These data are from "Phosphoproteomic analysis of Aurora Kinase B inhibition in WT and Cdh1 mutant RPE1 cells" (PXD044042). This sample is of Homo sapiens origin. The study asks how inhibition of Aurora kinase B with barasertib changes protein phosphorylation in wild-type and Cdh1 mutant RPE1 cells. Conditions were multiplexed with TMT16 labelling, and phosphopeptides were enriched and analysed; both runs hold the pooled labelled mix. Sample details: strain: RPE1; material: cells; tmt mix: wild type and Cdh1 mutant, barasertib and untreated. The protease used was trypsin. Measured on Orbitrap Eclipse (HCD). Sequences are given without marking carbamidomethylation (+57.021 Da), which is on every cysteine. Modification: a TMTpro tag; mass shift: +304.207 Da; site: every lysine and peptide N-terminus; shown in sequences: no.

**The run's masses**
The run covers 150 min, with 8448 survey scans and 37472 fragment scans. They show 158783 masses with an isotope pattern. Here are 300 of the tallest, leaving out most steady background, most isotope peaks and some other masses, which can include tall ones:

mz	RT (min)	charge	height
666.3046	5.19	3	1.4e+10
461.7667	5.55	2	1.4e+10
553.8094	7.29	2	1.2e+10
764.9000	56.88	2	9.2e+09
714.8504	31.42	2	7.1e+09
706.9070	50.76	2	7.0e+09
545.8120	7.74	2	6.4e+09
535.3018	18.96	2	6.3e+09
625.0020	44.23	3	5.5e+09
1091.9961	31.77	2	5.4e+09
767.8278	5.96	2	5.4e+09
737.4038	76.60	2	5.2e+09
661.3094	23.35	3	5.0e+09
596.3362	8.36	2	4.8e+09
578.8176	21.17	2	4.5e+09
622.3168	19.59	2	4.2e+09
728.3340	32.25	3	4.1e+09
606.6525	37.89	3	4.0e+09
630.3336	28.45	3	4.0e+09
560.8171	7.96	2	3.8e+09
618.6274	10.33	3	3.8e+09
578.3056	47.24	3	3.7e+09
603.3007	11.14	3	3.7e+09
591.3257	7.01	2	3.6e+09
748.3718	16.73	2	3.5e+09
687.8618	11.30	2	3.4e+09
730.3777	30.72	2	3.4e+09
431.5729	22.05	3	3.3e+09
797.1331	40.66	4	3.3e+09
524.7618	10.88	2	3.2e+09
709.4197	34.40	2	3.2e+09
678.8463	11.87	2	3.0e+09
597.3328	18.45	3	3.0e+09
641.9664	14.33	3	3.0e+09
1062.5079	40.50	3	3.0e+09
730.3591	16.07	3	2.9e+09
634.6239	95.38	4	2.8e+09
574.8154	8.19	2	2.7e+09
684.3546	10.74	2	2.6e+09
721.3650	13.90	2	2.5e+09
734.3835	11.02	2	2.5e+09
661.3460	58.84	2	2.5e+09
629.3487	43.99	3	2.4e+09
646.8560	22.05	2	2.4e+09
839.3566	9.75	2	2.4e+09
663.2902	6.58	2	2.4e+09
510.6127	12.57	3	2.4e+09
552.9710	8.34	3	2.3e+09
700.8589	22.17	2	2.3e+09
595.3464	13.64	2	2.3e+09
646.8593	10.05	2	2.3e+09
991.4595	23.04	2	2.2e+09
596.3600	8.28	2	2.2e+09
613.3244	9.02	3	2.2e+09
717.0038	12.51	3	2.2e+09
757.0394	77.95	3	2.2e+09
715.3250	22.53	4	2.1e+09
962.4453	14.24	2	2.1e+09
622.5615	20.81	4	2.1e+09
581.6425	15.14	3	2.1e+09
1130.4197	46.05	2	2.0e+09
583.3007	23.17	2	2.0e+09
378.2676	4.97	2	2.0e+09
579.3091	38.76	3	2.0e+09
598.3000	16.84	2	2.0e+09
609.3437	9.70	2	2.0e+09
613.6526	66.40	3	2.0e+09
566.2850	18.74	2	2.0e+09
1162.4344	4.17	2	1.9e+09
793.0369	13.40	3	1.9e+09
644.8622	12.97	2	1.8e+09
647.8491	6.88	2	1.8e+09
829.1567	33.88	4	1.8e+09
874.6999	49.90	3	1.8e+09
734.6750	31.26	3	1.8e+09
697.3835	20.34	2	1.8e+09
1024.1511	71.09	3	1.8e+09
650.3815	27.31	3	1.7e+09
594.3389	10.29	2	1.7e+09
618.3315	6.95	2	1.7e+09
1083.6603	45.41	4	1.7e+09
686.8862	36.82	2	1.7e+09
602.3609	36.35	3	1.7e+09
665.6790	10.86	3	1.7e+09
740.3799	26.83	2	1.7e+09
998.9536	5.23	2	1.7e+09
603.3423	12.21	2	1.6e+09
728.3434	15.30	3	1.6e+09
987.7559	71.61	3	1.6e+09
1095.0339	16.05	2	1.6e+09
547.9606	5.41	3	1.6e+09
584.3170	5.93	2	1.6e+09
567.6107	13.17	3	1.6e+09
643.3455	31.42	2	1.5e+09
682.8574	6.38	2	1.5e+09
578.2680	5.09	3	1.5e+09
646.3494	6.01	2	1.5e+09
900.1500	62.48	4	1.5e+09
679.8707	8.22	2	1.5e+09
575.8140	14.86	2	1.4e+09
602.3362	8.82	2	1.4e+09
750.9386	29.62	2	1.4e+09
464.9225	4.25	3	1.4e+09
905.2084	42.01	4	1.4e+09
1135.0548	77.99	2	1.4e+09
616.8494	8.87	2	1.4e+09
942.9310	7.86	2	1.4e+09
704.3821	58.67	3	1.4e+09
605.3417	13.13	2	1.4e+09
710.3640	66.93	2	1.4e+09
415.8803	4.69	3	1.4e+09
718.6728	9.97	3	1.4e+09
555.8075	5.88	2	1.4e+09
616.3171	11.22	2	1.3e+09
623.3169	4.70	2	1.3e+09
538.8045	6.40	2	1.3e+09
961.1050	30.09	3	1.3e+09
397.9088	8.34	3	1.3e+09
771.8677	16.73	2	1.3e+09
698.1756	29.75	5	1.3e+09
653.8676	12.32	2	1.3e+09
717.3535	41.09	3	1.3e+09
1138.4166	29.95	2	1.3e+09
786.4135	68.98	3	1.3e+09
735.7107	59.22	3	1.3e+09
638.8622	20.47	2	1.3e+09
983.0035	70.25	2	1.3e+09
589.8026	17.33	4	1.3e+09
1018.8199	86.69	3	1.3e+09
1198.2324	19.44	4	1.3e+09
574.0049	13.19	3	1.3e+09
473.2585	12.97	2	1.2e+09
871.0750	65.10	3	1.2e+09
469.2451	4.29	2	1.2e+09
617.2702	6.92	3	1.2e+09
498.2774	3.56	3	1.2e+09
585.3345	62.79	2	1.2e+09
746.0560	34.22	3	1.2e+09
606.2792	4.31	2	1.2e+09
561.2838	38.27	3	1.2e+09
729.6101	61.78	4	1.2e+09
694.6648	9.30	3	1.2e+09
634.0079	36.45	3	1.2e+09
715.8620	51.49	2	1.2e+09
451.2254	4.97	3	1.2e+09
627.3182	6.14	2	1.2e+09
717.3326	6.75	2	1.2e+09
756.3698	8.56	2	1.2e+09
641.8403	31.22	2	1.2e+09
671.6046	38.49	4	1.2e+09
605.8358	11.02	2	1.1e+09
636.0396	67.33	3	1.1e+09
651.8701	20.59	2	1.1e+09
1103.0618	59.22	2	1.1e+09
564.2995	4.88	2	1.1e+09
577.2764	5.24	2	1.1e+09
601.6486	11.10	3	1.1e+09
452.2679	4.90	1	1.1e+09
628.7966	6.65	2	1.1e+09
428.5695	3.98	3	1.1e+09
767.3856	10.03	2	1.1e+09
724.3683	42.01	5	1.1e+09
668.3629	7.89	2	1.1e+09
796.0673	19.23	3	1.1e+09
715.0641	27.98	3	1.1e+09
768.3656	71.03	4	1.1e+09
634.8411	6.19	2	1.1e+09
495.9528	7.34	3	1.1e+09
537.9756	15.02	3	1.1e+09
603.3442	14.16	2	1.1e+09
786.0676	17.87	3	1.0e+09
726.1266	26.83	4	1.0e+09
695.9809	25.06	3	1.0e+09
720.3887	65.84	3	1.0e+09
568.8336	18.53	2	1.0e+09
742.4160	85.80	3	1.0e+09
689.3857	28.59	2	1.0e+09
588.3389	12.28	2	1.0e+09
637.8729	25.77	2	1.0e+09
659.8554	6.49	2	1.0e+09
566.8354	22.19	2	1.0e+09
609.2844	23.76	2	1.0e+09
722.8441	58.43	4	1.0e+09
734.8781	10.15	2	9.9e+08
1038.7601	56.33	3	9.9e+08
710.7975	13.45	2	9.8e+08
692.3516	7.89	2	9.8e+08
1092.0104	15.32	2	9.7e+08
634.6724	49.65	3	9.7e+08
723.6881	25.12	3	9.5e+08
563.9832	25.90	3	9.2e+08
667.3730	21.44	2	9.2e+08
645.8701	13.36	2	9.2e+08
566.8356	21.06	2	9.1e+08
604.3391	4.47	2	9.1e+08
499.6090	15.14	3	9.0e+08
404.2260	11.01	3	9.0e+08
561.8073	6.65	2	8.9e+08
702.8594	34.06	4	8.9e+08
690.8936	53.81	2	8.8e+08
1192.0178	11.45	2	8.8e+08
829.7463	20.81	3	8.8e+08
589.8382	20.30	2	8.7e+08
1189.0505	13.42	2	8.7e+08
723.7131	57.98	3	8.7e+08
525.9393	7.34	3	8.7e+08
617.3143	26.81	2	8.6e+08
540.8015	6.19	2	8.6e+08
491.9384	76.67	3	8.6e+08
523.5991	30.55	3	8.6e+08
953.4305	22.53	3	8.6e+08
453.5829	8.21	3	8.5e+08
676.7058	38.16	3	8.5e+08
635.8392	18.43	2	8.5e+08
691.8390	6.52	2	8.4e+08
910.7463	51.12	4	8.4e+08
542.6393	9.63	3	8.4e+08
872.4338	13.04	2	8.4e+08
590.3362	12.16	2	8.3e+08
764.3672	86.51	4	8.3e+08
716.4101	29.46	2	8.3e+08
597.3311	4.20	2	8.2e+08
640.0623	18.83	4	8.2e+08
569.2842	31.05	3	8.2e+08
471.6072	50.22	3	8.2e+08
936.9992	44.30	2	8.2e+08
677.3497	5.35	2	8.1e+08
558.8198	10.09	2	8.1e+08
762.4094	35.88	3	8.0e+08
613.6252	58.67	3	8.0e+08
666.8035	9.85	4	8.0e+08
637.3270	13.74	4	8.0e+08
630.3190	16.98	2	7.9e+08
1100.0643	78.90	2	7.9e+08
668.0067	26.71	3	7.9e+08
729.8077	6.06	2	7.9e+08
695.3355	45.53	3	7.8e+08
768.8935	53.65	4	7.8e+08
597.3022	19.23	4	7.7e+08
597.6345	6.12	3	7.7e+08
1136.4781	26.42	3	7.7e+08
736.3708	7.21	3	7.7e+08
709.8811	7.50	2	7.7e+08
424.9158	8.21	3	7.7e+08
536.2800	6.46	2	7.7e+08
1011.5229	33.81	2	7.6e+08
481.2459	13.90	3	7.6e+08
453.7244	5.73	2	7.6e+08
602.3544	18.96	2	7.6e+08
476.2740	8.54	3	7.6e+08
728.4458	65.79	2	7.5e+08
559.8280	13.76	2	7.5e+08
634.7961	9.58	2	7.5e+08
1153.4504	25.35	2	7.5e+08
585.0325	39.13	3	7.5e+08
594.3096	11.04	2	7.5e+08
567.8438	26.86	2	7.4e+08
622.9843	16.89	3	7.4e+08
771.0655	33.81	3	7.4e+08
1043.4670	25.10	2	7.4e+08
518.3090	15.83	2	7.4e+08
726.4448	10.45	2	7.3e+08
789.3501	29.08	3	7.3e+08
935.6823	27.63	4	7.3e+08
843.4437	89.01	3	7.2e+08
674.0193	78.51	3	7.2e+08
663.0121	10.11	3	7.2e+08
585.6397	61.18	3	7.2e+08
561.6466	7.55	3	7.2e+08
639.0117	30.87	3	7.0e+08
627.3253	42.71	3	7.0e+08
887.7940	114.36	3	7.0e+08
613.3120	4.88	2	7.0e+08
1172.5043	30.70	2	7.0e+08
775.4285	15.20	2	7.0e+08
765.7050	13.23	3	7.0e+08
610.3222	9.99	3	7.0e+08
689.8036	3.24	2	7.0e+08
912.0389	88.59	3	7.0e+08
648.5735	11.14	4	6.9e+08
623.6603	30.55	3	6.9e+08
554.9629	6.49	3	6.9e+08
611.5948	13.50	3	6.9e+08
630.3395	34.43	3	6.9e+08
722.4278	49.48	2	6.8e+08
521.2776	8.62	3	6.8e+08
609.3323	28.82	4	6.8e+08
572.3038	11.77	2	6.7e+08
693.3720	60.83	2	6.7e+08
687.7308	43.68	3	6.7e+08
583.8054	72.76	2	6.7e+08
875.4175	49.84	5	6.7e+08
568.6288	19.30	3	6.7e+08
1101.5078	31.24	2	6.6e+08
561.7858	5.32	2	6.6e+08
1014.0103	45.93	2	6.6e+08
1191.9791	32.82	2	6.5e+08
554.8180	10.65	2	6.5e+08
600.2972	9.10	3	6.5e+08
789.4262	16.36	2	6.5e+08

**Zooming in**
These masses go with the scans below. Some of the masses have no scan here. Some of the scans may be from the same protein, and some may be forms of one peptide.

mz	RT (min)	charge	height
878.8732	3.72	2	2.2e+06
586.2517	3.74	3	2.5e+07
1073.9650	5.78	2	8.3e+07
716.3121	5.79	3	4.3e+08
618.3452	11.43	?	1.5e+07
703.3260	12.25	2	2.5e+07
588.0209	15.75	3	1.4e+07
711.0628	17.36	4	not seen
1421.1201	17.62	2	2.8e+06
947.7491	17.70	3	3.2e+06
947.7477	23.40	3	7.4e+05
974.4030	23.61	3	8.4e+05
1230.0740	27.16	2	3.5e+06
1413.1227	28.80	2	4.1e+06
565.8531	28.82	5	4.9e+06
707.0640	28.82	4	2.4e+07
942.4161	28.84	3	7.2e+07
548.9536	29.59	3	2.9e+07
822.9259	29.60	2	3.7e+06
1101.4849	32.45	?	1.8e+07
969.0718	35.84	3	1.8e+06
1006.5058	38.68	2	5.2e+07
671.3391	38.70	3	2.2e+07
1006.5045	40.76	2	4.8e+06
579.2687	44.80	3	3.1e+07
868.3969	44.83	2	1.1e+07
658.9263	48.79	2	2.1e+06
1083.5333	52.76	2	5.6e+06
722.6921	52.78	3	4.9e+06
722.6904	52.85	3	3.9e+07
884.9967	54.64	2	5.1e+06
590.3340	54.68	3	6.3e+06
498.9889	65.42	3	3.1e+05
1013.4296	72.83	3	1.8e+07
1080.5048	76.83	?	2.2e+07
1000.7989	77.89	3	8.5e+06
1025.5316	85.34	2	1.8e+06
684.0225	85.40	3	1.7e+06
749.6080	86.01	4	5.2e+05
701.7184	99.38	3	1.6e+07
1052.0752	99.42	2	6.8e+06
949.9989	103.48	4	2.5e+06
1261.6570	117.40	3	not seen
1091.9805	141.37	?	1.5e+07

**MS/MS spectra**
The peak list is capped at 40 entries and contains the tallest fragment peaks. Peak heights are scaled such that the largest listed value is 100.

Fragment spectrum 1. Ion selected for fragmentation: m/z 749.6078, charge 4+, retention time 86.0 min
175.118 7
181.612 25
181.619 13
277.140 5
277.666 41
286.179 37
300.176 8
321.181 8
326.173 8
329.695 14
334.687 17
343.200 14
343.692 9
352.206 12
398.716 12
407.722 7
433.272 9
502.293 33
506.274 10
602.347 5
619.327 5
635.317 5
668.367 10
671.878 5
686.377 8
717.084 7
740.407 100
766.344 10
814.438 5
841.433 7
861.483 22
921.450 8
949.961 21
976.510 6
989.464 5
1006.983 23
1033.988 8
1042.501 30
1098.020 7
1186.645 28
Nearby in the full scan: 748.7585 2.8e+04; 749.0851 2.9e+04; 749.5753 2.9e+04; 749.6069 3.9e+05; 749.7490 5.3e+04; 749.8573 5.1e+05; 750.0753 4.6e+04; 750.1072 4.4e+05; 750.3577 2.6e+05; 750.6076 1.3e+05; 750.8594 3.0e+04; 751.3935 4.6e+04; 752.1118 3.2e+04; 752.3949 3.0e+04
Annotation:
m/z 175.118: y1
m/z 506.274: y4
m/z 635.317: y5
m/z 861.483: y7
m/z 976.510: y8
m/z 1186.645: y10
m/z 671.878: y11++
m/z 740.407: y12++
m/z 841.433: y14++
m/z 921.450: y15++
m/z 949.961: y16++
m/z 1006.983: y17++
m/z 1042.501: y18++
m/z 433.272: b1
m/z 1033.988: y18-NH3++
m/z 1098.020: y19-NH3++
m/z 502.293: b2-H3PO4
m/z 686.377: b4-H3PO4
m/z 766.344: b4-H2O
m/z 814.438: b5-H3PO4
Proposed peptide: QS[+79.9663]PSQANGCSDHRPIDILEMLSR (confidence 98%)

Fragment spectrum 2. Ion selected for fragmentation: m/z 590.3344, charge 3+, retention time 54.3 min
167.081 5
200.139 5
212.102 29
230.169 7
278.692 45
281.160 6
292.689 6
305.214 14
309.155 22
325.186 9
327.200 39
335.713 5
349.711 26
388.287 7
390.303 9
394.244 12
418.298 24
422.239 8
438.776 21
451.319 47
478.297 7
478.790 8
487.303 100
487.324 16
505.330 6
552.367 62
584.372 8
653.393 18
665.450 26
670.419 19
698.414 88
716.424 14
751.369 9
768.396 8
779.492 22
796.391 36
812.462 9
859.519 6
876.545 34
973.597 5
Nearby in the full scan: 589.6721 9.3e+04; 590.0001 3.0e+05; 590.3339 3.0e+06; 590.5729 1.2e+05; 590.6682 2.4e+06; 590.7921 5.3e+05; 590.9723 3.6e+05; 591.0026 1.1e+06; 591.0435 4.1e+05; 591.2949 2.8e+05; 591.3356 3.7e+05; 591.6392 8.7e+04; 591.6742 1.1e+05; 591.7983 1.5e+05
Annotation:
m/z 451.319: y1
m/z 552.367: y2
m/z 665.450: y3
m/z 779.492: y4
m/z 876.545: y5
m/z 438.776: y5++
m/z 973.597: y6
m/z 487.303: y6++
m/z 418.298: b1
m/z 796.391: b4
m/z 859.519: y5-NH3
m/z 478.297: y6-H2O++
m/z 478.790: y6-NH3++
m/z 487.324: b2-H3PO4
m/z 584.372: b3-H3PO4
m/z 698.414: b4-H3PO4
m/z 390.303: a1
m/z 768.396: a4
m/z 212.102: int(PN)
m/z 309.155: int(PNP)
m/z 325.186: int(PNL)
m/z 422.239: int(PPNL)
m/z 305.214: cleaved tag
Proposed peptide: LS[+79.9663]PNPPNLTK (confidence 99%)

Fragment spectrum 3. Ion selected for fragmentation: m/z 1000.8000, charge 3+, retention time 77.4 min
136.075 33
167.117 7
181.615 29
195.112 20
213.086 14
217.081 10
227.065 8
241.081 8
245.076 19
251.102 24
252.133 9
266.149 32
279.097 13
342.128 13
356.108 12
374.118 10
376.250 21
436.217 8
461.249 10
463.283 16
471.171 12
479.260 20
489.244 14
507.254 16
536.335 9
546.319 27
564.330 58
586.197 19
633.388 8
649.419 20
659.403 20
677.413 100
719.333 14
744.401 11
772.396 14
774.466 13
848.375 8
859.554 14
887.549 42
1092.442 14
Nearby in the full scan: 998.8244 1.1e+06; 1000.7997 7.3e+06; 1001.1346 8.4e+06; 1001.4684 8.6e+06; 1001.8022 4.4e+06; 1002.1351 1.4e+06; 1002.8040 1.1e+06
Annotation: nothing assigned
Proposed peptide: no peptide assigned

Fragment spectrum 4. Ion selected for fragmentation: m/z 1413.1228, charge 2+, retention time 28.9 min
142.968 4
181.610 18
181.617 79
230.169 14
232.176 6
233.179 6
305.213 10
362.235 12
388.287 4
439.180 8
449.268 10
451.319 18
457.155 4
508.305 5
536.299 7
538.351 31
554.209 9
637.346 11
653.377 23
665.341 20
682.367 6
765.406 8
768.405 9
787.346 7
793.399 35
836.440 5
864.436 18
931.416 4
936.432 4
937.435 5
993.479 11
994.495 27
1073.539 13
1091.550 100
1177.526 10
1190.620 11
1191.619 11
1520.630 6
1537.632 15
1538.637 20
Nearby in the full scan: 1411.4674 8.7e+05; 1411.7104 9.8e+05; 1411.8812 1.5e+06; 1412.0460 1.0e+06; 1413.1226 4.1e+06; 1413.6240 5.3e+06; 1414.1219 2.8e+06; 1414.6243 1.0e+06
Annotation:
m/z 451.319: y1
m/z 538.351: y2
m/z 653.377: y3
m/z 768.405: y4
m/z 994.495: y6
m/z 1091.550: y7
m/z 1190.620: y8
m/z 362.235: b1
m/z 449.268: b2
m/z 536.299: b3
m/z 665.341: b4
m/z 793.399: b5
m/z 864.436: b6
m/z 993.479: b7
m/z 1073.539: y7-H2O
m/z 1177.526: b9-H3PO4
m/z 1537.632: b12-H3PO4
m/z 508.305: a3
m/z 637.346: a4
m/z 765.406: a5
m/z 836.440: a6
m/z 439.180: int(PPED)
m/z 457.155: int(PEDD)
m/z 554.209: int(PPEDD)
m/z 305.213: cleaved tag
m/z 1191.619: y8 13C
m/z 1538.637: b12-H3PO4 13C
Proposed peptide: GSSEQAES[+79.9663]DNMDVPPEDDSK (confidence 99%)

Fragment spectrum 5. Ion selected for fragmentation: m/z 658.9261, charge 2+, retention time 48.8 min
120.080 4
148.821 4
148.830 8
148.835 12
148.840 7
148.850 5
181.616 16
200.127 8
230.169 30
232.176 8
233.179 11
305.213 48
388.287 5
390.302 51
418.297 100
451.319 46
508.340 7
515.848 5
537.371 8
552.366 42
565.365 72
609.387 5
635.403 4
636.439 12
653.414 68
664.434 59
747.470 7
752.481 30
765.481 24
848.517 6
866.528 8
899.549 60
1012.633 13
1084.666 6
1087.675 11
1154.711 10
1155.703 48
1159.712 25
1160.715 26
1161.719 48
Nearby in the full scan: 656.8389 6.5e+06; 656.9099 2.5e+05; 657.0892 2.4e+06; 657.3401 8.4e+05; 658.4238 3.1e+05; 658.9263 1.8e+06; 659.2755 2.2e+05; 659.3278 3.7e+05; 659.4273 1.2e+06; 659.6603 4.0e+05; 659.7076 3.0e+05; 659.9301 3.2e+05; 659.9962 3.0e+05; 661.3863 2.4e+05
Annotation: nothing assigned
Proposed peptide: unidentified

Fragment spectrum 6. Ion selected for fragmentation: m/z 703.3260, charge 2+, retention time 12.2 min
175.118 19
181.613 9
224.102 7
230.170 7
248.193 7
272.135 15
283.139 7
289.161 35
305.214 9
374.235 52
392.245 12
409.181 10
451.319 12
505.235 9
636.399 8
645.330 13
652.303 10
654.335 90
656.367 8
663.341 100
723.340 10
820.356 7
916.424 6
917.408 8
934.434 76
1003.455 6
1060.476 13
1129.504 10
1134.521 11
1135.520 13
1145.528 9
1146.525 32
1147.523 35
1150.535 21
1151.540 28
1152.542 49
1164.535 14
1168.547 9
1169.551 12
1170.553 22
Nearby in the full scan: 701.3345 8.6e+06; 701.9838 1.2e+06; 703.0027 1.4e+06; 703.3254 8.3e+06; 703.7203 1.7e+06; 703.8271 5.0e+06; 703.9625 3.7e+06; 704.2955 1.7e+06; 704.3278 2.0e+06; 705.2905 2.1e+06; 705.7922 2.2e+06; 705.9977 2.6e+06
Annotation:
m/z 175.118: y1
m/z 289.161: y2
m/z 505.235: y4
m/z 652.303: y5
m/z 723.340: y6
m/z 934.434: y8
m/z 272.135: y2-NH3
m/z 820.356: y7-NH3
m/z 916.424: y8-H2O
m/z 917.408: y8-NH3
m/z 656.367: b4-H3PO4
m/z 654.335: precursor-H3PO4++
m/z 283.139: int(PNA)
m/z 305.214: cleaved tag
Proposed peptide: S[+79.9663]PNAFSENR (confidence 99%)

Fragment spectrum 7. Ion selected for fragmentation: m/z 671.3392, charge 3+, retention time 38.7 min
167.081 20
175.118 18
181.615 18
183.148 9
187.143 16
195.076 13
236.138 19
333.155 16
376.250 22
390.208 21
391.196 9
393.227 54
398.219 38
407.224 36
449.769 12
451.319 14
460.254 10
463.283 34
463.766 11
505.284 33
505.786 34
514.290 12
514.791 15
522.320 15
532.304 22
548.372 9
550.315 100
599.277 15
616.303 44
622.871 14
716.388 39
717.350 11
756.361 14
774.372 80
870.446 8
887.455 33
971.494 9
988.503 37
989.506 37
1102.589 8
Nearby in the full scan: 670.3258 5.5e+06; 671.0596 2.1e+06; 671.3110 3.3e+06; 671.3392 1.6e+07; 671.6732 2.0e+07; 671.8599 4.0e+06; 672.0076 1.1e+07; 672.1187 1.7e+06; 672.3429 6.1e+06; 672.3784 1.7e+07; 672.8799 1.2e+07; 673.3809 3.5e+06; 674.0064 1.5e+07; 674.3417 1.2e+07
Annotation:
m/z 175.118: y1
m/z 390.208: y3
m/z 616.303: y5
m/z 717.350: y6
m/z 774.372: y7
m/z 887.455: y8
m/z 988.503: y9
m/z 376.250: b1
m/z 463.283: b2
m/z 550.315: b3
m/z 599.277: y5-NH3
m/z 756.361: y7-H2O
m/z 532.304: b3-H2O
m/z 716.388: b5-H3PO4
m/z 522.320: a3
m/z 989.506: y9 13C
Proposed peptide: ASSPS[+79.9663]PLTIGTPESQR (confidence 98%)

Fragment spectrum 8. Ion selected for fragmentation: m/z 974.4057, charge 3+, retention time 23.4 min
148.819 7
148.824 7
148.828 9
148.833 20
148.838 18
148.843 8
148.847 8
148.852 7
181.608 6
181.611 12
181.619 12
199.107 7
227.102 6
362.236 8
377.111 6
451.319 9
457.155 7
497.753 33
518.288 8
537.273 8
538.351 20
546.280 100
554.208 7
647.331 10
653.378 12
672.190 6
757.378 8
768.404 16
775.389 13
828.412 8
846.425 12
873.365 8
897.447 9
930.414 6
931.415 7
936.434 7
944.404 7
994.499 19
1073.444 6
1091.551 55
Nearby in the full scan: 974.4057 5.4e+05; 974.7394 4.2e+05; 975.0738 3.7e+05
Relative to scan 4, this peptide measures about 95.96 Da heavier. The peaks in common include that scan's b1, y1, y2, y3, y4, y6 and y7.
Annotation:
m/z 451.319: y1
m/z 538.351: y2
m/z 653.378: y3
m/z 768.404: y4
m/z 897.447: y5
m/z 994.499: y6
m/z 497.753: y6++
m/z 1091.551: y7
m/z 546.280: y7++
m/z 362.236: b1
m/z 873.365: b5
m/z 944.404: b6
m/z 1073.444: b7
m/z 537.273: y7-H2O++
m/z 518.288: b3-H3PO4
m/z 647.331: b4-H3PO4
m/z 775.389: b5-H3PO4
m/z 846.425: b6-H3PO4
m/z 199.107: int(PE-CO)
m/z 227.102: int(PE)
m/z 377.111: int(DNM[+15.9949])
m/z 457.155: int(PEDD)
m/z 554.208: int(PPEDD)
Proposed peptide: GSS[+79.9663]EQAES[+79.9663]DNM[+15.9949]DVPPEDDSK (confidence 60%) or GS[+79.9663]SEQAES[+79.9663]DNM[+15.9949]DVPPEDDSK (confidence 40%)
The peaks do not settle the modification site.

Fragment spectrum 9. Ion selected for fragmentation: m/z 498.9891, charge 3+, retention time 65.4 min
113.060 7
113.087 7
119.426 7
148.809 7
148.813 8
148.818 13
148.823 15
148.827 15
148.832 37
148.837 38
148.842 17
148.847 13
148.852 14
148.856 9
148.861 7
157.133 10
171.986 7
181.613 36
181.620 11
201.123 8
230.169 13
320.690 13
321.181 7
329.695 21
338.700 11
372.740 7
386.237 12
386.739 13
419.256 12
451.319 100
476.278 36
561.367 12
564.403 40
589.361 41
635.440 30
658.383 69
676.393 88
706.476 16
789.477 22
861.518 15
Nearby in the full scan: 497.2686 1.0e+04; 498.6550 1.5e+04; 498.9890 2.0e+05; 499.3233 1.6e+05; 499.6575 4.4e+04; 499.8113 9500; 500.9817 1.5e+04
Annotation:
m/z 451.319: y1
m/z 564.403: y2
m/z 635.440: y3
m/z 706.476: y4
m/z 419.256: b1
m/z 476.278: b2
m/z 589.361: b3
m/z 676.393: b4
m/z 789.477: b5
m/z 658.383: b4-H2O
m/z 561.367: a3
m/z 201.123: int(LS)
Proposed peptide: NGLSLAALK (confidence 99%)

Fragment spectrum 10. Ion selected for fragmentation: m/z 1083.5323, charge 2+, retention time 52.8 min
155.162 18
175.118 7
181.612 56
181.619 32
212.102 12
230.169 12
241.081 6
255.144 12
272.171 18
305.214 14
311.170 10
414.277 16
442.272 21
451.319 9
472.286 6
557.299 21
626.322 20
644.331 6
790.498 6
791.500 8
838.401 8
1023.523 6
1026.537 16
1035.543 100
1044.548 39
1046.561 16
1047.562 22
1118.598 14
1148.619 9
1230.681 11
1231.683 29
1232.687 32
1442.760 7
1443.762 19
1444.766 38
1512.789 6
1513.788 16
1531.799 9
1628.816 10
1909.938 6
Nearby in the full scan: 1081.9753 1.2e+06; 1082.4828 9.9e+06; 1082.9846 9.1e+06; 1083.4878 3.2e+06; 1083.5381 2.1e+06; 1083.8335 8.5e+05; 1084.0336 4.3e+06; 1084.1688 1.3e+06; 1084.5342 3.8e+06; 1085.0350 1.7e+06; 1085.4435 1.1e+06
Annotation:
m/z 175.118: y1
m/z 272.171: y2
m/z 472.286: y4
m/z 1046.561: y9
m/z 1230.681: y11
m/z 1442.760: y13
m/z 442.272: b1
m/z 557.299: b2
m/z 255.144: y2-NH3
m/z 626.322: b3-H3PO4
m/z 838.401: b5-H3PO4
m/z 414.277: a1
m/z 311.170: int(PNV)
m/z 305.214: cleaved tag
Proposed peptide: HDS[+79.9663]PDLAPNVTYSLPR (confidence 99%)

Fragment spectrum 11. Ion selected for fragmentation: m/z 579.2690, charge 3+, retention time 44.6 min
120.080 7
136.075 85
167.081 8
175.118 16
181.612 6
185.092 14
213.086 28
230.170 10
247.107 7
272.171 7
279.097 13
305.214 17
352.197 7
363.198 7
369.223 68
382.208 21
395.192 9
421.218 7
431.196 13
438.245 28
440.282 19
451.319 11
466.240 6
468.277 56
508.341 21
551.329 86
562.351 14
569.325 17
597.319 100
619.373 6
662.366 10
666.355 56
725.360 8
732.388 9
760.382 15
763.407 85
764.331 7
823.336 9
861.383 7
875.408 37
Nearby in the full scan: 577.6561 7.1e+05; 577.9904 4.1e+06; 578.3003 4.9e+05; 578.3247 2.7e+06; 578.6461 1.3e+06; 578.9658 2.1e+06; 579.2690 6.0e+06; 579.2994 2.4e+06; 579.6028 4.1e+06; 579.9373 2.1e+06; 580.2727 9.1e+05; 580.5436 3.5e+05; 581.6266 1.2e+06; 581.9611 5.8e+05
Annotation:
m/z 175.118: y1
m/z 272.171: y2
m/z 369.223: y3
m/z 764.331: y6
m/z 861.383: y7
m/z 431.196: y7++
m/z 468.277: b1
m/z 597.319: b2
m/z 760.382: b3
m/z 875.408: b4
m/z 352.197: y3-NH3
m/z 438.245: y4-H3PO4
m/z 551.329: y5-H3PO4
m/z 666.355: y6-H3PO4
m/z 763.407: y7-H3PO4
m/z 382.208: y7-H3PO4++
m/z 440.282: a1
m/z 569.325: a2
m/z 732.388: a3
m/z 185.092: int(DP-CO)
m/z 213.086: int(DP)
m/z 279.097: int(YD)
m/z 136.075: Imm-Y
m/z 305.214: cleaved tag
Proposed peptide: YEYDPDIS[+79.9663]PPR (confidence 99%)

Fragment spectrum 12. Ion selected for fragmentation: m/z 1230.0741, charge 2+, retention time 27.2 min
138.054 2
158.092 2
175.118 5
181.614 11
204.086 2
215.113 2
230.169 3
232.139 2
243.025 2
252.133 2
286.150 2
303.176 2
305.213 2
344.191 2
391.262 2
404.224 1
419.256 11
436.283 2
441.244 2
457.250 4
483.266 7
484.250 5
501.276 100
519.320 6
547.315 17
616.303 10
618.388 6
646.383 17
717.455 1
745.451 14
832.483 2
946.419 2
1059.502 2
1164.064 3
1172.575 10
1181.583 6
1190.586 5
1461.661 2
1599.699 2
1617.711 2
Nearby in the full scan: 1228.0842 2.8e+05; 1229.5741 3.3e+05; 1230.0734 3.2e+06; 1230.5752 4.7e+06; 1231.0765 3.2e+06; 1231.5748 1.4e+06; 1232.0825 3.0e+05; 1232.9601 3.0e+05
Annotation:
m/z 175.118: y1
m/z 232.139: y2
m/z 303.176: y3
m/z 404.224: y4
m/z 501.276: y5
m/z 616.303: y6
m/z 946.419: y9
m/z 1059.502: y10
m/z 419.256: b1
m/z 547.315: b2
m/z 646.383: b3
m/z 745.451: b4
m/z 832.483: b5
m/z 158.092: y1-NH3
m/z 215.113: y2-NH3
m/z 286.150: y3-NH3
m/z 483.266: y5-H2O
m/z 484.250: y5-NH3
m/z 391.262: a1
m/z 519.320: a2
m/z 618.388: a3
m/z 717.455: a4
m/z 305.213: cleaved tag
Proposed peptide: NQVVSS[+79.9663]TNGELNTDDPTAGR (confidence 70%) or NQVVSST[+79.9663]NGELNTDDPTAGR (confidence 25%)
The peaks do not settle the modification site.

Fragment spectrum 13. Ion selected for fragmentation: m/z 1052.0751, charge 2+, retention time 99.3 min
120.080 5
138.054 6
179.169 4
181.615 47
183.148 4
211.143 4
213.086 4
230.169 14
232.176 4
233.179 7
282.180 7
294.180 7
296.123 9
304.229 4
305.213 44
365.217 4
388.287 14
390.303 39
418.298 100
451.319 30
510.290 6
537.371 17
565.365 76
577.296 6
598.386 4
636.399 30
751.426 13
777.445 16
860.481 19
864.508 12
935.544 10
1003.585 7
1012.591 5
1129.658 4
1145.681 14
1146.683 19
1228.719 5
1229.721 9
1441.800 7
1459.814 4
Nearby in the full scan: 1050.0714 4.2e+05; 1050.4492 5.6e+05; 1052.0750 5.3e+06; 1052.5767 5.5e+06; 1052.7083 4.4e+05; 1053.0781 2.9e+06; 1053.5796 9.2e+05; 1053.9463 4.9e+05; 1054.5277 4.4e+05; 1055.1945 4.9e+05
Annotation:
m/z 451.319: y1
m/z 636.399: y3
m/z 751.426: y4
m/z 864.508: y5
m/z 935.544: y6
m/z 1145.681: y8
m/z 418.298: b1
m/z 565.365: b2
m/z 777.445: b4
m/z 1228.719: y9-H3PO4
m/z 860.481: b5-H3PO4
m/z 390.303: a1
m/z 537.371: a2
m/z 183.148: int(PL-CO)
m/z 211.143: int(PL)
m/z 213.086: int(PD)
m/z 282.180: int(PLA)
m/z 510.290: int(PLALD)
m/z 120.080: Imm-F
m/z 305.213: cleaved tag
m/z 1146.683: y8 13C
Proposed peptide: LFPDT[+79.9663]PLALDANK (confidence 99%)

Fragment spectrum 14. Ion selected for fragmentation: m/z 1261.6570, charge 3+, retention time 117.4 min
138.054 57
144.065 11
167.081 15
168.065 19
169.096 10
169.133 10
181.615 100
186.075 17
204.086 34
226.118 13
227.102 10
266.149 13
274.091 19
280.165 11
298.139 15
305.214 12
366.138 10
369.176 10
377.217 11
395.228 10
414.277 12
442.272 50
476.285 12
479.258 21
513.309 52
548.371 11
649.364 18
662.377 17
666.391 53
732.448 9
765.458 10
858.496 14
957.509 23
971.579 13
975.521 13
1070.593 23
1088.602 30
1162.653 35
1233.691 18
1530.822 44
Annotation:
m/z 666.391: y6
m/z 765.458: y7
m/z 1162.653: y11
m/z 1233.691: y12
m/z 1530.822: y15
m/z 442.272: b1
m/z 513.309: b2
m/z 975.521: b6
m/z 1088.602: b7
m/z 649.364: y6-NH3
m/z 957.509: b6-H2O
m/z 479.258: b6-H2O++
m/z 1070.593: b7-H2O
m/z 414.277: a1
m/z 169.096: int(AP)
m/z 298.139: int(PAE)
m/z 369.176: int(PAEA)
m/z 395.228: int(PPSL)
m/z 305.214: cleaved tag
Proposed peptide: HAPTYTIPLS[+79.9663]PVLS[+79.9663]PTLPAEAPTAQVPPSLPR (confidence 70%) or HAPTYTIPLS[+79.9663]PVLSPT[+79.9663]LPAEAPTAQVPPSLPR (confidence 15%)
The peaks do not settle the modification site.

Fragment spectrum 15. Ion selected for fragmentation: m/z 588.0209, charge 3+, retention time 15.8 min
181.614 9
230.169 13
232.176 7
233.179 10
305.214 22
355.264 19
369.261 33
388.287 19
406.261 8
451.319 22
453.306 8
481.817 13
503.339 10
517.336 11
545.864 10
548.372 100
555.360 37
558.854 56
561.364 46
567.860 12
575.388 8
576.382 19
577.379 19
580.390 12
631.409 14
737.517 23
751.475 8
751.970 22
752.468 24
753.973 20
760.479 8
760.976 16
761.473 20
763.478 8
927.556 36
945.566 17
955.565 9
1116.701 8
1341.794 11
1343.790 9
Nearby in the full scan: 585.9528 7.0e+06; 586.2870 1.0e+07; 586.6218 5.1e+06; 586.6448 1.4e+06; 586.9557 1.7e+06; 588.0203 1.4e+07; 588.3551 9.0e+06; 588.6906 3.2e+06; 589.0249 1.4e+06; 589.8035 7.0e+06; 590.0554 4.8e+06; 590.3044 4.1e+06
Annotation:
m/z 451.319: y1
m/z 548.372: y2
m/z 737.517: b1
m/z 369.261: b1++
m/z 453.306: b3++
m/z 481.817: b4++
m/z 517.336: b5++
m/z 631.409: y3-H3PO4
m/z 927.556: y7-H3PO4
m/z 1116.701: b6-H3PO4
m/z 558.854: b6-H3PO4++
m/z 555.360: precursor-H3PO4+++
m/z 305.214: cleaved tag
Proposed peptide: KPAGAT[+79.9663]PK (confidence 99%)

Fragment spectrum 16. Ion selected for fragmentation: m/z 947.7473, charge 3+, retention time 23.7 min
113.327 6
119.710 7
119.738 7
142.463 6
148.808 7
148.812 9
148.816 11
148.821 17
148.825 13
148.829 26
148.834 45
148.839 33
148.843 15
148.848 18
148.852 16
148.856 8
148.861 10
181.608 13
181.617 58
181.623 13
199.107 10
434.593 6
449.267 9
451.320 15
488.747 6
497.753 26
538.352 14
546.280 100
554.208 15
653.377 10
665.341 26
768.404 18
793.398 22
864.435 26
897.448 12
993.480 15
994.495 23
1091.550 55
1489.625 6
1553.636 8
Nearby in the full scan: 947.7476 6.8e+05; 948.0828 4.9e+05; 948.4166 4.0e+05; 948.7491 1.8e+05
Relative to scan 4, the neutral mass is about 15.99 Da heavier. The peaks in common include scan 4's b6, b7, y1, y2, y3, y4, y6 and y7.
Annotation:
m/z 451.320: y1
m/z 538.352: y2
m/z 653.377: y3
m/z 768.404: y4
m/z 897.448: y5
m/z 994.495: y6
m/z 497.753: y6++
m/z 1091.550: y7
m/z 546.280: y7++
m/z 449.267: b2
m/z 665.341: b4
m/z 793.398: b5
m/z 864.435: b6
m/z 993.480: b7
m/z 488.747: y6-H2O++
m/z 1553.636: b12-H3PO4
m/z 554.208: int(PPEDD)
Proposed peptide: GSSEQAES[+79.9663]DNM[+15.9949]DVPPEDDSK (confidence 99%)

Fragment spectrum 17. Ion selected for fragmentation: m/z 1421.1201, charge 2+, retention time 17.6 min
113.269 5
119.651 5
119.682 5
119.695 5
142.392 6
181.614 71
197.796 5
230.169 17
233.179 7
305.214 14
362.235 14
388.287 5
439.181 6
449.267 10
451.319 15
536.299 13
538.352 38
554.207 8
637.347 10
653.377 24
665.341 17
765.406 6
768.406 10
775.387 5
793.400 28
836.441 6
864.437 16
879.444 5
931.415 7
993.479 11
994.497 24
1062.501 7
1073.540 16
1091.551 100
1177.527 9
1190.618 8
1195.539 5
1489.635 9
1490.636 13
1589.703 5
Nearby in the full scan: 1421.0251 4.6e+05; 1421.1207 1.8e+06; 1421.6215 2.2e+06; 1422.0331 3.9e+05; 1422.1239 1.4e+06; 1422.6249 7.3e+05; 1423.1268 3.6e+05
The same neutral mass as scan 16, at another charge, but 6 min earlier. The peaks in common include scan 16's b6, b7, y1, y2, y3, y4, y6 and y7.
Annotation:
m/z 451.319: y1
m/z 538.352: y2
m/z 653.377: y3
m/z 768.406: y4
m/z 994.497: y6
m/z 1091.551: y7
m/z 1190.618: y8
m/z 362.235: b1
m/z 449.267: b2
m/z 536.299: b3
m/z 665.341: b4
m/z 793.400: b5
m/z 864.437: b6
m/z 993.479: b7
m/z 879.444: y5-H2O
m/z 1073.540: y7-H2O
m/z 775.387: b5-H2O
m/z 1062.501: b8-H3PO4
m/z 1177.527: b9-H3PO4
m/z 637.347: a4
m/z 765.406: a5
m/z 836.441: a6
m/z 439.181: int(PPED)
m/z 554.207: int(PPEDD)
m/z 305.214: cleaved tag
Proposed peptide: GSSEQAES[+79.9663]DNM[+15.9949]DVPPEDDSK (confidence 99%)

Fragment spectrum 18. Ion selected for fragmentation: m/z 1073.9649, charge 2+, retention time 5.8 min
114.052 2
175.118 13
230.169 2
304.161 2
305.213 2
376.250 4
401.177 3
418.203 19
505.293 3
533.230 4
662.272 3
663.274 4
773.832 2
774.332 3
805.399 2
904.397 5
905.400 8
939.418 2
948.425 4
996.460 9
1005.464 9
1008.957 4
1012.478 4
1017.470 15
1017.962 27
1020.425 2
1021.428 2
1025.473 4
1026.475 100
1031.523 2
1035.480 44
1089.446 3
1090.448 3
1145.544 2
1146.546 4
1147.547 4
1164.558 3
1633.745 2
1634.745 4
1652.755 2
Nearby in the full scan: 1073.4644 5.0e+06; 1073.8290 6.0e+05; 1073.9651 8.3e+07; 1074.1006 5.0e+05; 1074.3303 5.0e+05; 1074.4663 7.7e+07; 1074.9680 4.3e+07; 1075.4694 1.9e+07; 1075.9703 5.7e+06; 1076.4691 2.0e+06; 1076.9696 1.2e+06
Annotation:
m/z 175.118: y1
m/z 304.161: y2
m/z 418.203: y3
m/z 533.230: y4
m/z 662.272: y5
m/z 904.397: y7
m/z 376.250: b1
m/z 505.293: b2
m/z 805.399: b5
m/z 401.177: y3-NH3
m/z 1145.544: b8-H3PO4
m/z 305.213: cleaved tag
Proposed peptide: AENGERS[+79.9663]DLEEDNER (confidence 99%)

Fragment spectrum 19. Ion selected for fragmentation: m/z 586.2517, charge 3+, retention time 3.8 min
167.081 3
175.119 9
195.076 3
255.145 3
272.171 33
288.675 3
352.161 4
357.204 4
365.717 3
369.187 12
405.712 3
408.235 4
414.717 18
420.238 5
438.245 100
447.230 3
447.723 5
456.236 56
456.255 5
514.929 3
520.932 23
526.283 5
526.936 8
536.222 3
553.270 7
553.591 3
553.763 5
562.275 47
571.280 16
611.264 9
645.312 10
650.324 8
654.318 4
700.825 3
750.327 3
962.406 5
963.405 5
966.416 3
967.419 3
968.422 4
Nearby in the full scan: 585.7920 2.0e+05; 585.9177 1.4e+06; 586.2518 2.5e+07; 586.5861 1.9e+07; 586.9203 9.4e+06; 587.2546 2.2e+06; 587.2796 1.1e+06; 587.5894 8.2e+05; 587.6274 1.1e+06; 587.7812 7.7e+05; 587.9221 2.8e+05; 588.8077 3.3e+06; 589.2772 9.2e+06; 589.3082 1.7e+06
Annotation:
m/z 175.119: y1
m/z 272.171: y2
m/z 536.222: y4
m/z 420.238: b1
m/z 288.675: b2++
m/z 357.204: b3++
m/z 414.717: b4++
m/z 611.264: b7++
m/z 255.145: y2-NH3
m/z 438.245: y4-H3PO4
m/z 553.270: y5-H3PO4
m/z 650.324: y6-H3PO4
m/z 405.712: b4-H2O++
m/z 456.236: b5-H3PO4++
m/z 562.275: b7-H3PO4++
m/z 553.591: precursor-H3PO4+++
Proposed peptide: DRHDT[+79.9663]PDPS[+79.9663]PR (confidence 99%)

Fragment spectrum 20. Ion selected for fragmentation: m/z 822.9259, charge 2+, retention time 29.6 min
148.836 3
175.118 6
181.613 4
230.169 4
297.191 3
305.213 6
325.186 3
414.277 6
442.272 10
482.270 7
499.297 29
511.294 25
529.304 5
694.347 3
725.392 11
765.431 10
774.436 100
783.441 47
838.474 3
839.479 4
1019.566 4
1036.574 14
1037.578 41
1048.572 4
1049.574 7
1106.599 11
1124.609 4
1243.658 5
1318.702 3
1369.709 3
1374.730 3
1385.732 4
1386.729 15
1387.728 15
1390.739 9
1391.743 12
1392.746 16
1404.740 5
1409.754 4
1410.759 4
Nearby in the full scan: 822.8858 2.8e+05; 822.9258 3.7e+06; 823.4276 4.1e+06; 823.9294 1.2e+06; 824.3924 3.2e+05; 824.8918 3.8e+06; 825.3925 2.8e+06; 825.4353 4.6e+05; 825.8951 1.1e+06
Annotation:
m/z 175.118: y1
m/z 499.297: y5
m/z 725.392: y7
m/z 838.474: y8
m/z 1036.574: y10
m/z 442.272: b1
m/z 482.270: y5-NH3
m/z 511.294: b2-H3PO4
m/z 1048.572: b7-H3PO4
m/z 414.277: a1
m/z 325.186: int(PGGL)
m/z 305.213: cleaved tag
Proposed peptide: HS[+79.9663]PTLPEPGGLR (confidence 98%)

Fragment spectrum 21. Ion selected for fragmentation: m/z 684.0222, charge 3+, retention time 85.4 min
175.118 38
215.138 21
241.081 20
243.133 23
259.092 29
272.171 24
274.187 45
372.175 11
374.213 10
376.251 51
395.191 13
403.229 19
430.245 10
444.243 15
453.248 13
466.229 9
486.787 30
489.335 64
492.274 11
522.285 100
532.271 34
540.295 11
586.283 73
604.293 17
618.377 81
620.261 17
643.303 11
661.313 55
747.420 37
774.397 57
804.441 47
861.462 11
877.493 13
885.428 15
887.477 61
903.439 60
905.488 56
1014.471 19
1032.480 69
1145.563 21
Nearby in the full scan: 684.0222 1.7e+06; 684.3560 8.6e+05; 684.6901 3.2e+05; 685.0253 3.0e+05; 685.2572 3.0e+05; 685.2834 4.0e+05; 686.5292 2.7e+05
Annotation:
m/z 175.118: y1
m/z 274.187: y2
m/z 403.229: y3
m/z 532.271: y4
m/z 661.313: y5
m/z 774.397: y6
m/z 903.439: y7
m/z 1032.480: y8
m/z 1145.563: y9
m/z 376.251: b1
m/z 489.335: b2
m/z 618.377: b3
m/z 747.420: b4
m/z 804.441: b5
m/z 905.488: b6
m/z 643.303: y5-H2O
m/z 885.428: y7-H2O
m/z 1014.471: y8-H2O
m/z 887.477: b6-H2O
m/z 877.493: a6
m/z 215.138: int(TL)
m/z 241.081: int(EE-H2O)
m/z 243.133: int(IE)
m/z 259.092: int(EE)
m/z 372.175: int(IEE)
Proposed peptide: AIEEGTLEEIEEEVR (confidence 99%)

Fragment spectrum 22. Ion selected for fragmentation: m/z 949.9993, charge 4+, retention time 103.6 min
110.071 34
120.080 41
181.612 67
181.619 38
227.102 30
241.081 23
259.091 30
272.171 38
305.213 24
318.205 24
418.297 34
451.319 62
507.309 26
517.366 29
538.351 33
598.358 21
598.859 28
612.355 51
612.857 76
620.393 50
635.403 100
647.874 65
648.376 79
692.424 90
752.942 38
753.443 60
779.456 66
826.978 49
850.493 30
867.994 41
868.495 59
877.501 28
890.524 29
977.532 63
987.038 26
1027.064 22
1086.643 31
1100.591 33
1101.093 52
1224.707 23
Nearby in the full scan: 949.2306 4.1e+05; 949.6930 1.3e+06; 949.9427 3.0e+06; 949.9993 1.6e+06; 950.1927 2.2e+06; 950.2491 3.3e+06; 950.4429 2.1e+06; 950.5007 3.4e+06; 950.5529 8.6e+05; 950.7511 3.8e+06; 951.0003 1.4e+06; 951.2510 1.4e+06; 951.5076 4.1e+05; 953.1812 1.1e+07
Annotation:
m/z 451.319: y1
m/z 538.351: y2
m/z 635.403: y3
m/z 318.205: y3++
m/z 692.424: y4
m/z 779.456: y5
m/z 850.493: y6
m/z 418.297: b1
m/z 517.366: b2
m/z 890.524: b6
m/z 1086.643: b8
m/z 612.355: b9++
m/z 647.874: b10++
m/z 752.942: b12++
m/z 867.994: b14-H2O++
m/z 1027.064: b17-NH3++
m/z 110.071: Imm-H
m/z 120.080: Imm-F
m/z 305.213: cleaved tag
m/z 612.857: b9++ 13C
m/z 648.376: b10++ 13C
m/z 753.443: b12++ 13C
m/z 868.495: b14-H2O++ 13C
Proposed peptide: LVSQTGPVHAPIFTMSVEVDGNSFEASGPSK (confidence 90%)

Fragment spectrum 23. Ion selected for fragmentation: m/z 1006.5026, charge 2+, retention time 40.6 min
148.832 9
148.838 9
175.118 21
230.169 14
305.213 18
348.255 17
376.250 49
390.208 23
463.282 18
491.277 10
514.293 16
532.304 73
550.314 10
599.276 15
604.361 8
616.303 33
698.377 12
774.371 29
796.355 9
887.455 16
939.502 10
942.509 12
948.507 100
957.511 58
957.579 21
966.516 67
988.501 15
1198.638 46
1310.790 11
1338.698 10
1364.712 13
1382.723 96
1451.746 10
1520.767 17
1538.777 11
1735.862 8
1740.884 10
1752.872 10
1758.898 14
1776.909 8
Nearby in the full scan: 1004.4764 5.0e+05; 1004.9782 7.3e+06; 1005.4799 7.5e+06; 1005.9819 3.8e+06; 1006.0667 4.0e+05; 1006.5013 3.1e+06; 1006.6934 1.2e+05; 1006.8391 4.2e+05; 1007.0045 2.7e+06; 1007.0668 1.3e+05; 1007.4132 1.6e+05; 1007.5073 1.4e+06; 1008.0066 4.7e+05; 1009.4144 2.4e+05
Same neutral mass as scan 7, in a different charge state, but 2 min later. A modification may sit on another residue here, which would move the fragments between the two sites. Recurring here: that scan's b1, b2, y1, y3, y5, y7, y8 and y9.
Annotation:
m/z 175.118: y1
m/z 390.208: y3
m/z 616.303: y5
m/z 774.371: y7
m/z 887.455: y8
m/z 988.501: y9
m/z 1198.638: y11
m/z 1382.723: y13
m/z 376.250: b1
m/z 463.282: b2
m/z 599.276: y5-NH3
m/z 1364.712: y13-H2O
m/z 1451.746: y14-H3PO4
m/z 1538.777: y15-H3PO4
m/z 532.304: b3-H3PO4
m/z 796.355: b5-H2O
m/z 348.255: a1
m/z 957.511: precursor-H3PO4++
m/z 305.213: cleaved tag
Proposed peptide: ASS[+79.9663]PSPLTIGTPESQR (confidence 75%) or ASSPS[+79.9663]PLTIGTPESQR (confidence 20%)
The peaks do not settle the modification site.

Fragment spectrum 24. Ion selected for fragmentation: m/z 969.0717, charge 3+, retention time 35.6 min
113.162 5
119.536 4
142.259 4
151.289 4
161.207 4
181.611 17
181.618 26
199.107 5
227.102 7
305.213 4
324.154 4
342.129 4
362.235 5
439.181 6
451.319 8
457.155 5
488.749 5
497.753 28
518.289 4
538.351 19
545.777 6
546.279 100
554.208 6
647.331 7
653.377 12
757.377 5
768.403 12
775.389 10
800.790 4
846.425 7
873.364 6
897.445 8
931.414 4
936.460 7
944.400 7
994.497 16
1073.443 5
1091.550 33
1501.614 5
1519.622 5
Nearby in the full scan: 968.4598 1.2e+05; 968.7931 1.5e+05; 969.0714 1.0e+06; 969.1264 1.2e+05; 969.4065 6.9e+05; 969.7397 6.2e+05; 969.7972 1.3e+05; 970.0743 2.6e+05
Compared with scan 4, this peptide measures about 79.96 Da heavier. Recurring here: scan 4's b1, y1, y2, y3, y4, y6 and y7. Moved by the same mass: that scan's b5 to 873.364, b6 to 944.400, b7 to 1073.443.
Annotation:
m/z 451.319: y1
m/z 538.351: y2
m/z 653.377: y3
m/z 768.403: y4
m/z 897.445: y5
m/z 994.497: y6
m/z 497.753: y6++
m/z 1091.550: y7
m/z 546.279: y7++
m/z 362.235: b1
m/z 873.364: b5
m/z 944.400: b6
m/z 1073.443: b7
m/z 488.749: y6-H2O++
m/z 518.289: b3-H3PO4
m/z 647.331: b4-H3PO4
m/z 775.389: b5-H3PO4
m/z 846.425: b6-H3PO4
m/z 199.107: int(PE-CO)
m/z 227.102: int(PE)
m/z 324.154: int(PPE)
m/z 342.129: int(PED)
m/z 439.181: int(PPED)
m/z 457.155: int(PEDD)
m/z 554.208: int(PPEDD)
m/z 305.213: cleaved tag
Proposed peptide: GSS[+79.9663]EQAES[+79.9663]DNMDVPPEDDSK (confidence 60%) or GS[+79.9663]SEQAES[+79.9663]DNMDVPPEDDSK (confidence 35%)
The peaks do not settle the modification site.

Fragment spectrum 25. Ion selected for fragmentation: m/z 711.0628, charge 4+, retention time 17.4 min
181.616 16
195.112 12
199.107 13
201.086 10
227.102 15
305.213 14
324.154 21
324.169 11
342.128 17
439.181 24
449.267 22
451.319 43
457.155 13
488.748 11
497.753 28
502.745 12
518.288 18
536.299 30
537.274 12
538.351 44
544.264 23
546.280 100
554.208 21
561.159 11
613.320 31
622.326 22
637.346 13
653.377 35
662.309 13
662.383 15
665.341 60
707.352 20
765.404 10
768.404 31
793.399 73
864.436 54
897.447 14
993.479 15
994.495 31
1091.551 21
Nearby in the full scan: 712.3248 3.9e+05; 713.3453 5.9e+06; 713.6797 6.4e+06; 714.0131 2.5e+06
The same neutral mass as scan 16, in a different charge state, but 6 min earlier. Recurring here: scan 16's y2, y3, y4, y5, y6, y6++, y7 and y7++.
Annotation:
m/z 451.319: y1
m/z 538.351: y2
m/z 653.377: y3
m/z 768.404: y4
m/z 897.447: y5
m/z 994.495: y6
m/z 497.753: y6++
m/z 1091.551: y7
m/z 546.280: y7++
m/z 449.267: b2
m/z 536.299: b3
m/z 665.341: b4
m/z 793.399: b5
m/z 864.436: b6
m/z 993.479: b7
m/z 488.748: y6-H2O++
m/z 537.274: y7-H2O++
m/z 518.288: b3-H2O
m/z 637.346: a4
m/z 765.404: a5
m/z 195.112: int(PP)
m/z 199.107: int(PE-CO)
m/z 201.086: int(AE)
m/z 227.102: int(PE)
m/z 324.154: int(PPE)
m/z 342.128: int(PED)
m/z 439.181: int(PPED)
m/z 457.155: int(PEDD)
m/z 554.208: int(PPEDD)
m/z 305.213: cleaved tag
Proposed peptide: GSSEQAES[+79.9663]DNM[+15.9949]DVPPEDDSK (confidence 99%)

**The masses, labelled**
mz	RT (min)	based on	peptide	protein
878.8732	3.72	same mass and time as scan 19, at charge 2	DRHDT[+79.9663]PDPS[+79.9663]PR	BUD13
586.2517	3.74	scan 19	DRHDT[+79.9663]PDPS[+79.9663]PR	BUD13
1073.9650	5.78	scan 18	AENGERS[+79.9663]DLEEDNER	ZC3H15
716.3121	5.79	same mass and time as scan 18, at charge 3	AENGERS[+79.9663]DLEEDNER	ZC3H15
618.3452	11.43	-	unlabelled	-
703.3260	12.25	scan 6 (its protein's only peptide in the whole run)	S[+79.9663]PNAFSENR	RAB11FIP2 (rests on one peptide)
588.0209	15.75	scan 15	KPAGAT[+79.9663]PK	H1-5
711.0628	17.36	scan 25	GSSEQAES[+79.9663]DNM[+15.9949]DVPPEDDSK	ILF3
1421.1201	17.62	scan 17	GSSEQAES[+79.9663]DNM[+15.9949]DVPPEDDSK	ILF3
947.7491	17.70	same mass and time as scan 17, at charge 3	GSSEQAES[+79.9663]DNM[+15.9949]DVPPEDDSK	ILF3
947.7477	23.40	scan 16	GSSEQAES[+79.9663]DNM[+15.9949]DVPPEDDSK	ILF3
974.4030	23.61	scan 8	GSS[+79.9663]EQAES[+79.9663]DNM[+15.9949]DVPPEDDSK (site uncertain)	ILF3
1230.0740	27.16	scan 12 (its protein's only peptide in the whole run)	NQVVSS[+79.9663]TNGELNTDDPTAGR (site uncertain)	CSNK1G3 (or a close relative) (rests on one peptide)
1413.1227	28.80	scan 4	GSSEQAES[+79.9663]DNMDVPPEDDSK	ILF3
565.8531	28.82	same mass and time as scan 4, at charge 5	GSSEQAES[+79.9663]DNMDVPPEDDSK	ILF3
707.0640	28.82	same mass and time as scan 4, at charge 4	GSSEQAES[+79.9663]DNMDVPPEDDSK	ILF3
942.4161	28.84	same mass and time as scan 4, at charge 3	GSSEQAES[+79.9663]DNMDVPPEDDSK	ILF3
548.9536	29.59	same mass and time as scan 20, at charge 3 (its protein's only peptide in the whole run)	HS[+79.9663]PTLPEPGGLR	MEX3D (rests on one peptide)
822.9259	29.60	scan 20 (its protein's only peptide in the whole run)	HS[+79.9663]PTLPEPGGLR	MEX3D (rests on one peptide)
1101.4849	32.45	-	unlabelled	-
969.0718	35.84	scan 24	GSS[+79.9663]EQAES[+79.9663]DNMDVPPEDDSK (site uncertain)	ILF3
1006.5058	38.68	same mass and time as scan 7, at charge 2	ASSPS[+79.9663]PLTIGTPESQR	DCP1A
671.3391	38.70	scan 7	ASSPS[+79.9663]PLTIGTPESQR	DCP1A
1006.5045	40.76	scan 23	ASS[+79.9663]PSPLTIGTPESQR (site uncertain)	DCP1A
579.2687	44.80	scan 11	YEYDPDIS[+79.9663]PPR	BUD13
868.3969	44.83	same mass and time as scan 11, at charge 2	YEYDPDIS[+79.9663]PPR	BUD13
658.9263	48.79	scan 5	unlabelled	-
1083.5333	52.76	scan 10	HDS[+79.9663]PDLAPNVTYSLPR	BUD13
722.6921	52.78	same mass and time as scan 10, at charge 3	HDS[+79.9663]PDLAPNVTYSLPR	BUD13
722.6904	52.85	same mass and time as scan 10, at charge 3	HDS[+79.9663]PDLAPNVTYSLPR	BUD13
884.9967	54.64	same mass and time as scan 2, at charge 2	LS[+79.9663]PNPPNLTK	SMARCA4
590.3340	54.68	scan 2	LS[+79.9663]PNPPNLTK	SMARCA4
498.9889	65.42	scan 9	NGLSLAALK	H1-5
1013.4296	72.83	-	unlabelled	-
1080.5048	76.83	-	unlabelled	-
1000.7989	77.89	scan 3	unlabelled	-
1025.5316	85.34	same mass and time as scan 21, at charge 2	AIEEGTLEEIEEEVR	SMARCA4
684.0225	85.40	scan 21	AIEEGTLEEIEEEVR	SMARCA4
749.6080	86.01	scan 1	QS[+79.9663]PSQANGCSDHRPIDILEMLSR	DCP1A
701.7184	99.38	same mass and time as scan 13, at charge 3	LFPDT[+79.9663]PLALDANK	ILF3
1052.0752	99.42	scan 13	LFPDT[+79.9663]PLALDANK	ILF3
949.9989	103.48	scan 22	LVSQTGPVHAPIFTMSVEVDGNSFEASGPSK	ILF3
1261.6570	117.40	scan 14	HAPTYTIPLS[+79.9663]PVLS[+79.9663]PTLPAEAPTAQVPPSLPR (site uncertain)	DCP1A
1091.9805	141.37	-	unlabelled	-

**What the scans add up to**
- Scans 1, 7, 14 and 23: 3 peptides of mRNA-decapping enzyme 1A (DCP1A, Q9NPI6). These scans cover residues 141-163, 306-337 and 521-536 of its 582 residues.
- Scans 2 and 21: 2 peptides of SWI/SNF-related matrix-associated actin-dependent regulator of chromatin subfamily A member 4 (SMARCA4, P51532). These scans cover residues 1391-1405 and 1451-1460 of its 1647 residues.
- Scans 4, 8, 13, 16, 17, 22, 24 and 25: 3 peptides of Interleukin enhancer-binding factor 3 (ILF3, Q12906). These scans cover residues 55-74, 420-450 and 588-600 of its 894 residues.
- Scans 9 and 15: 2 peptides of Histone H1.5 (H1-5, P16401). These scans cover residues 58-66 and 133-140 of its 226 residues.
- Scans 10, 11 and 19: 3 peptides of BUD13 homolog (BUD13, Q9BRD0). These scans cover residues 143-153, 269-284 and 318-328 of its 619 residues.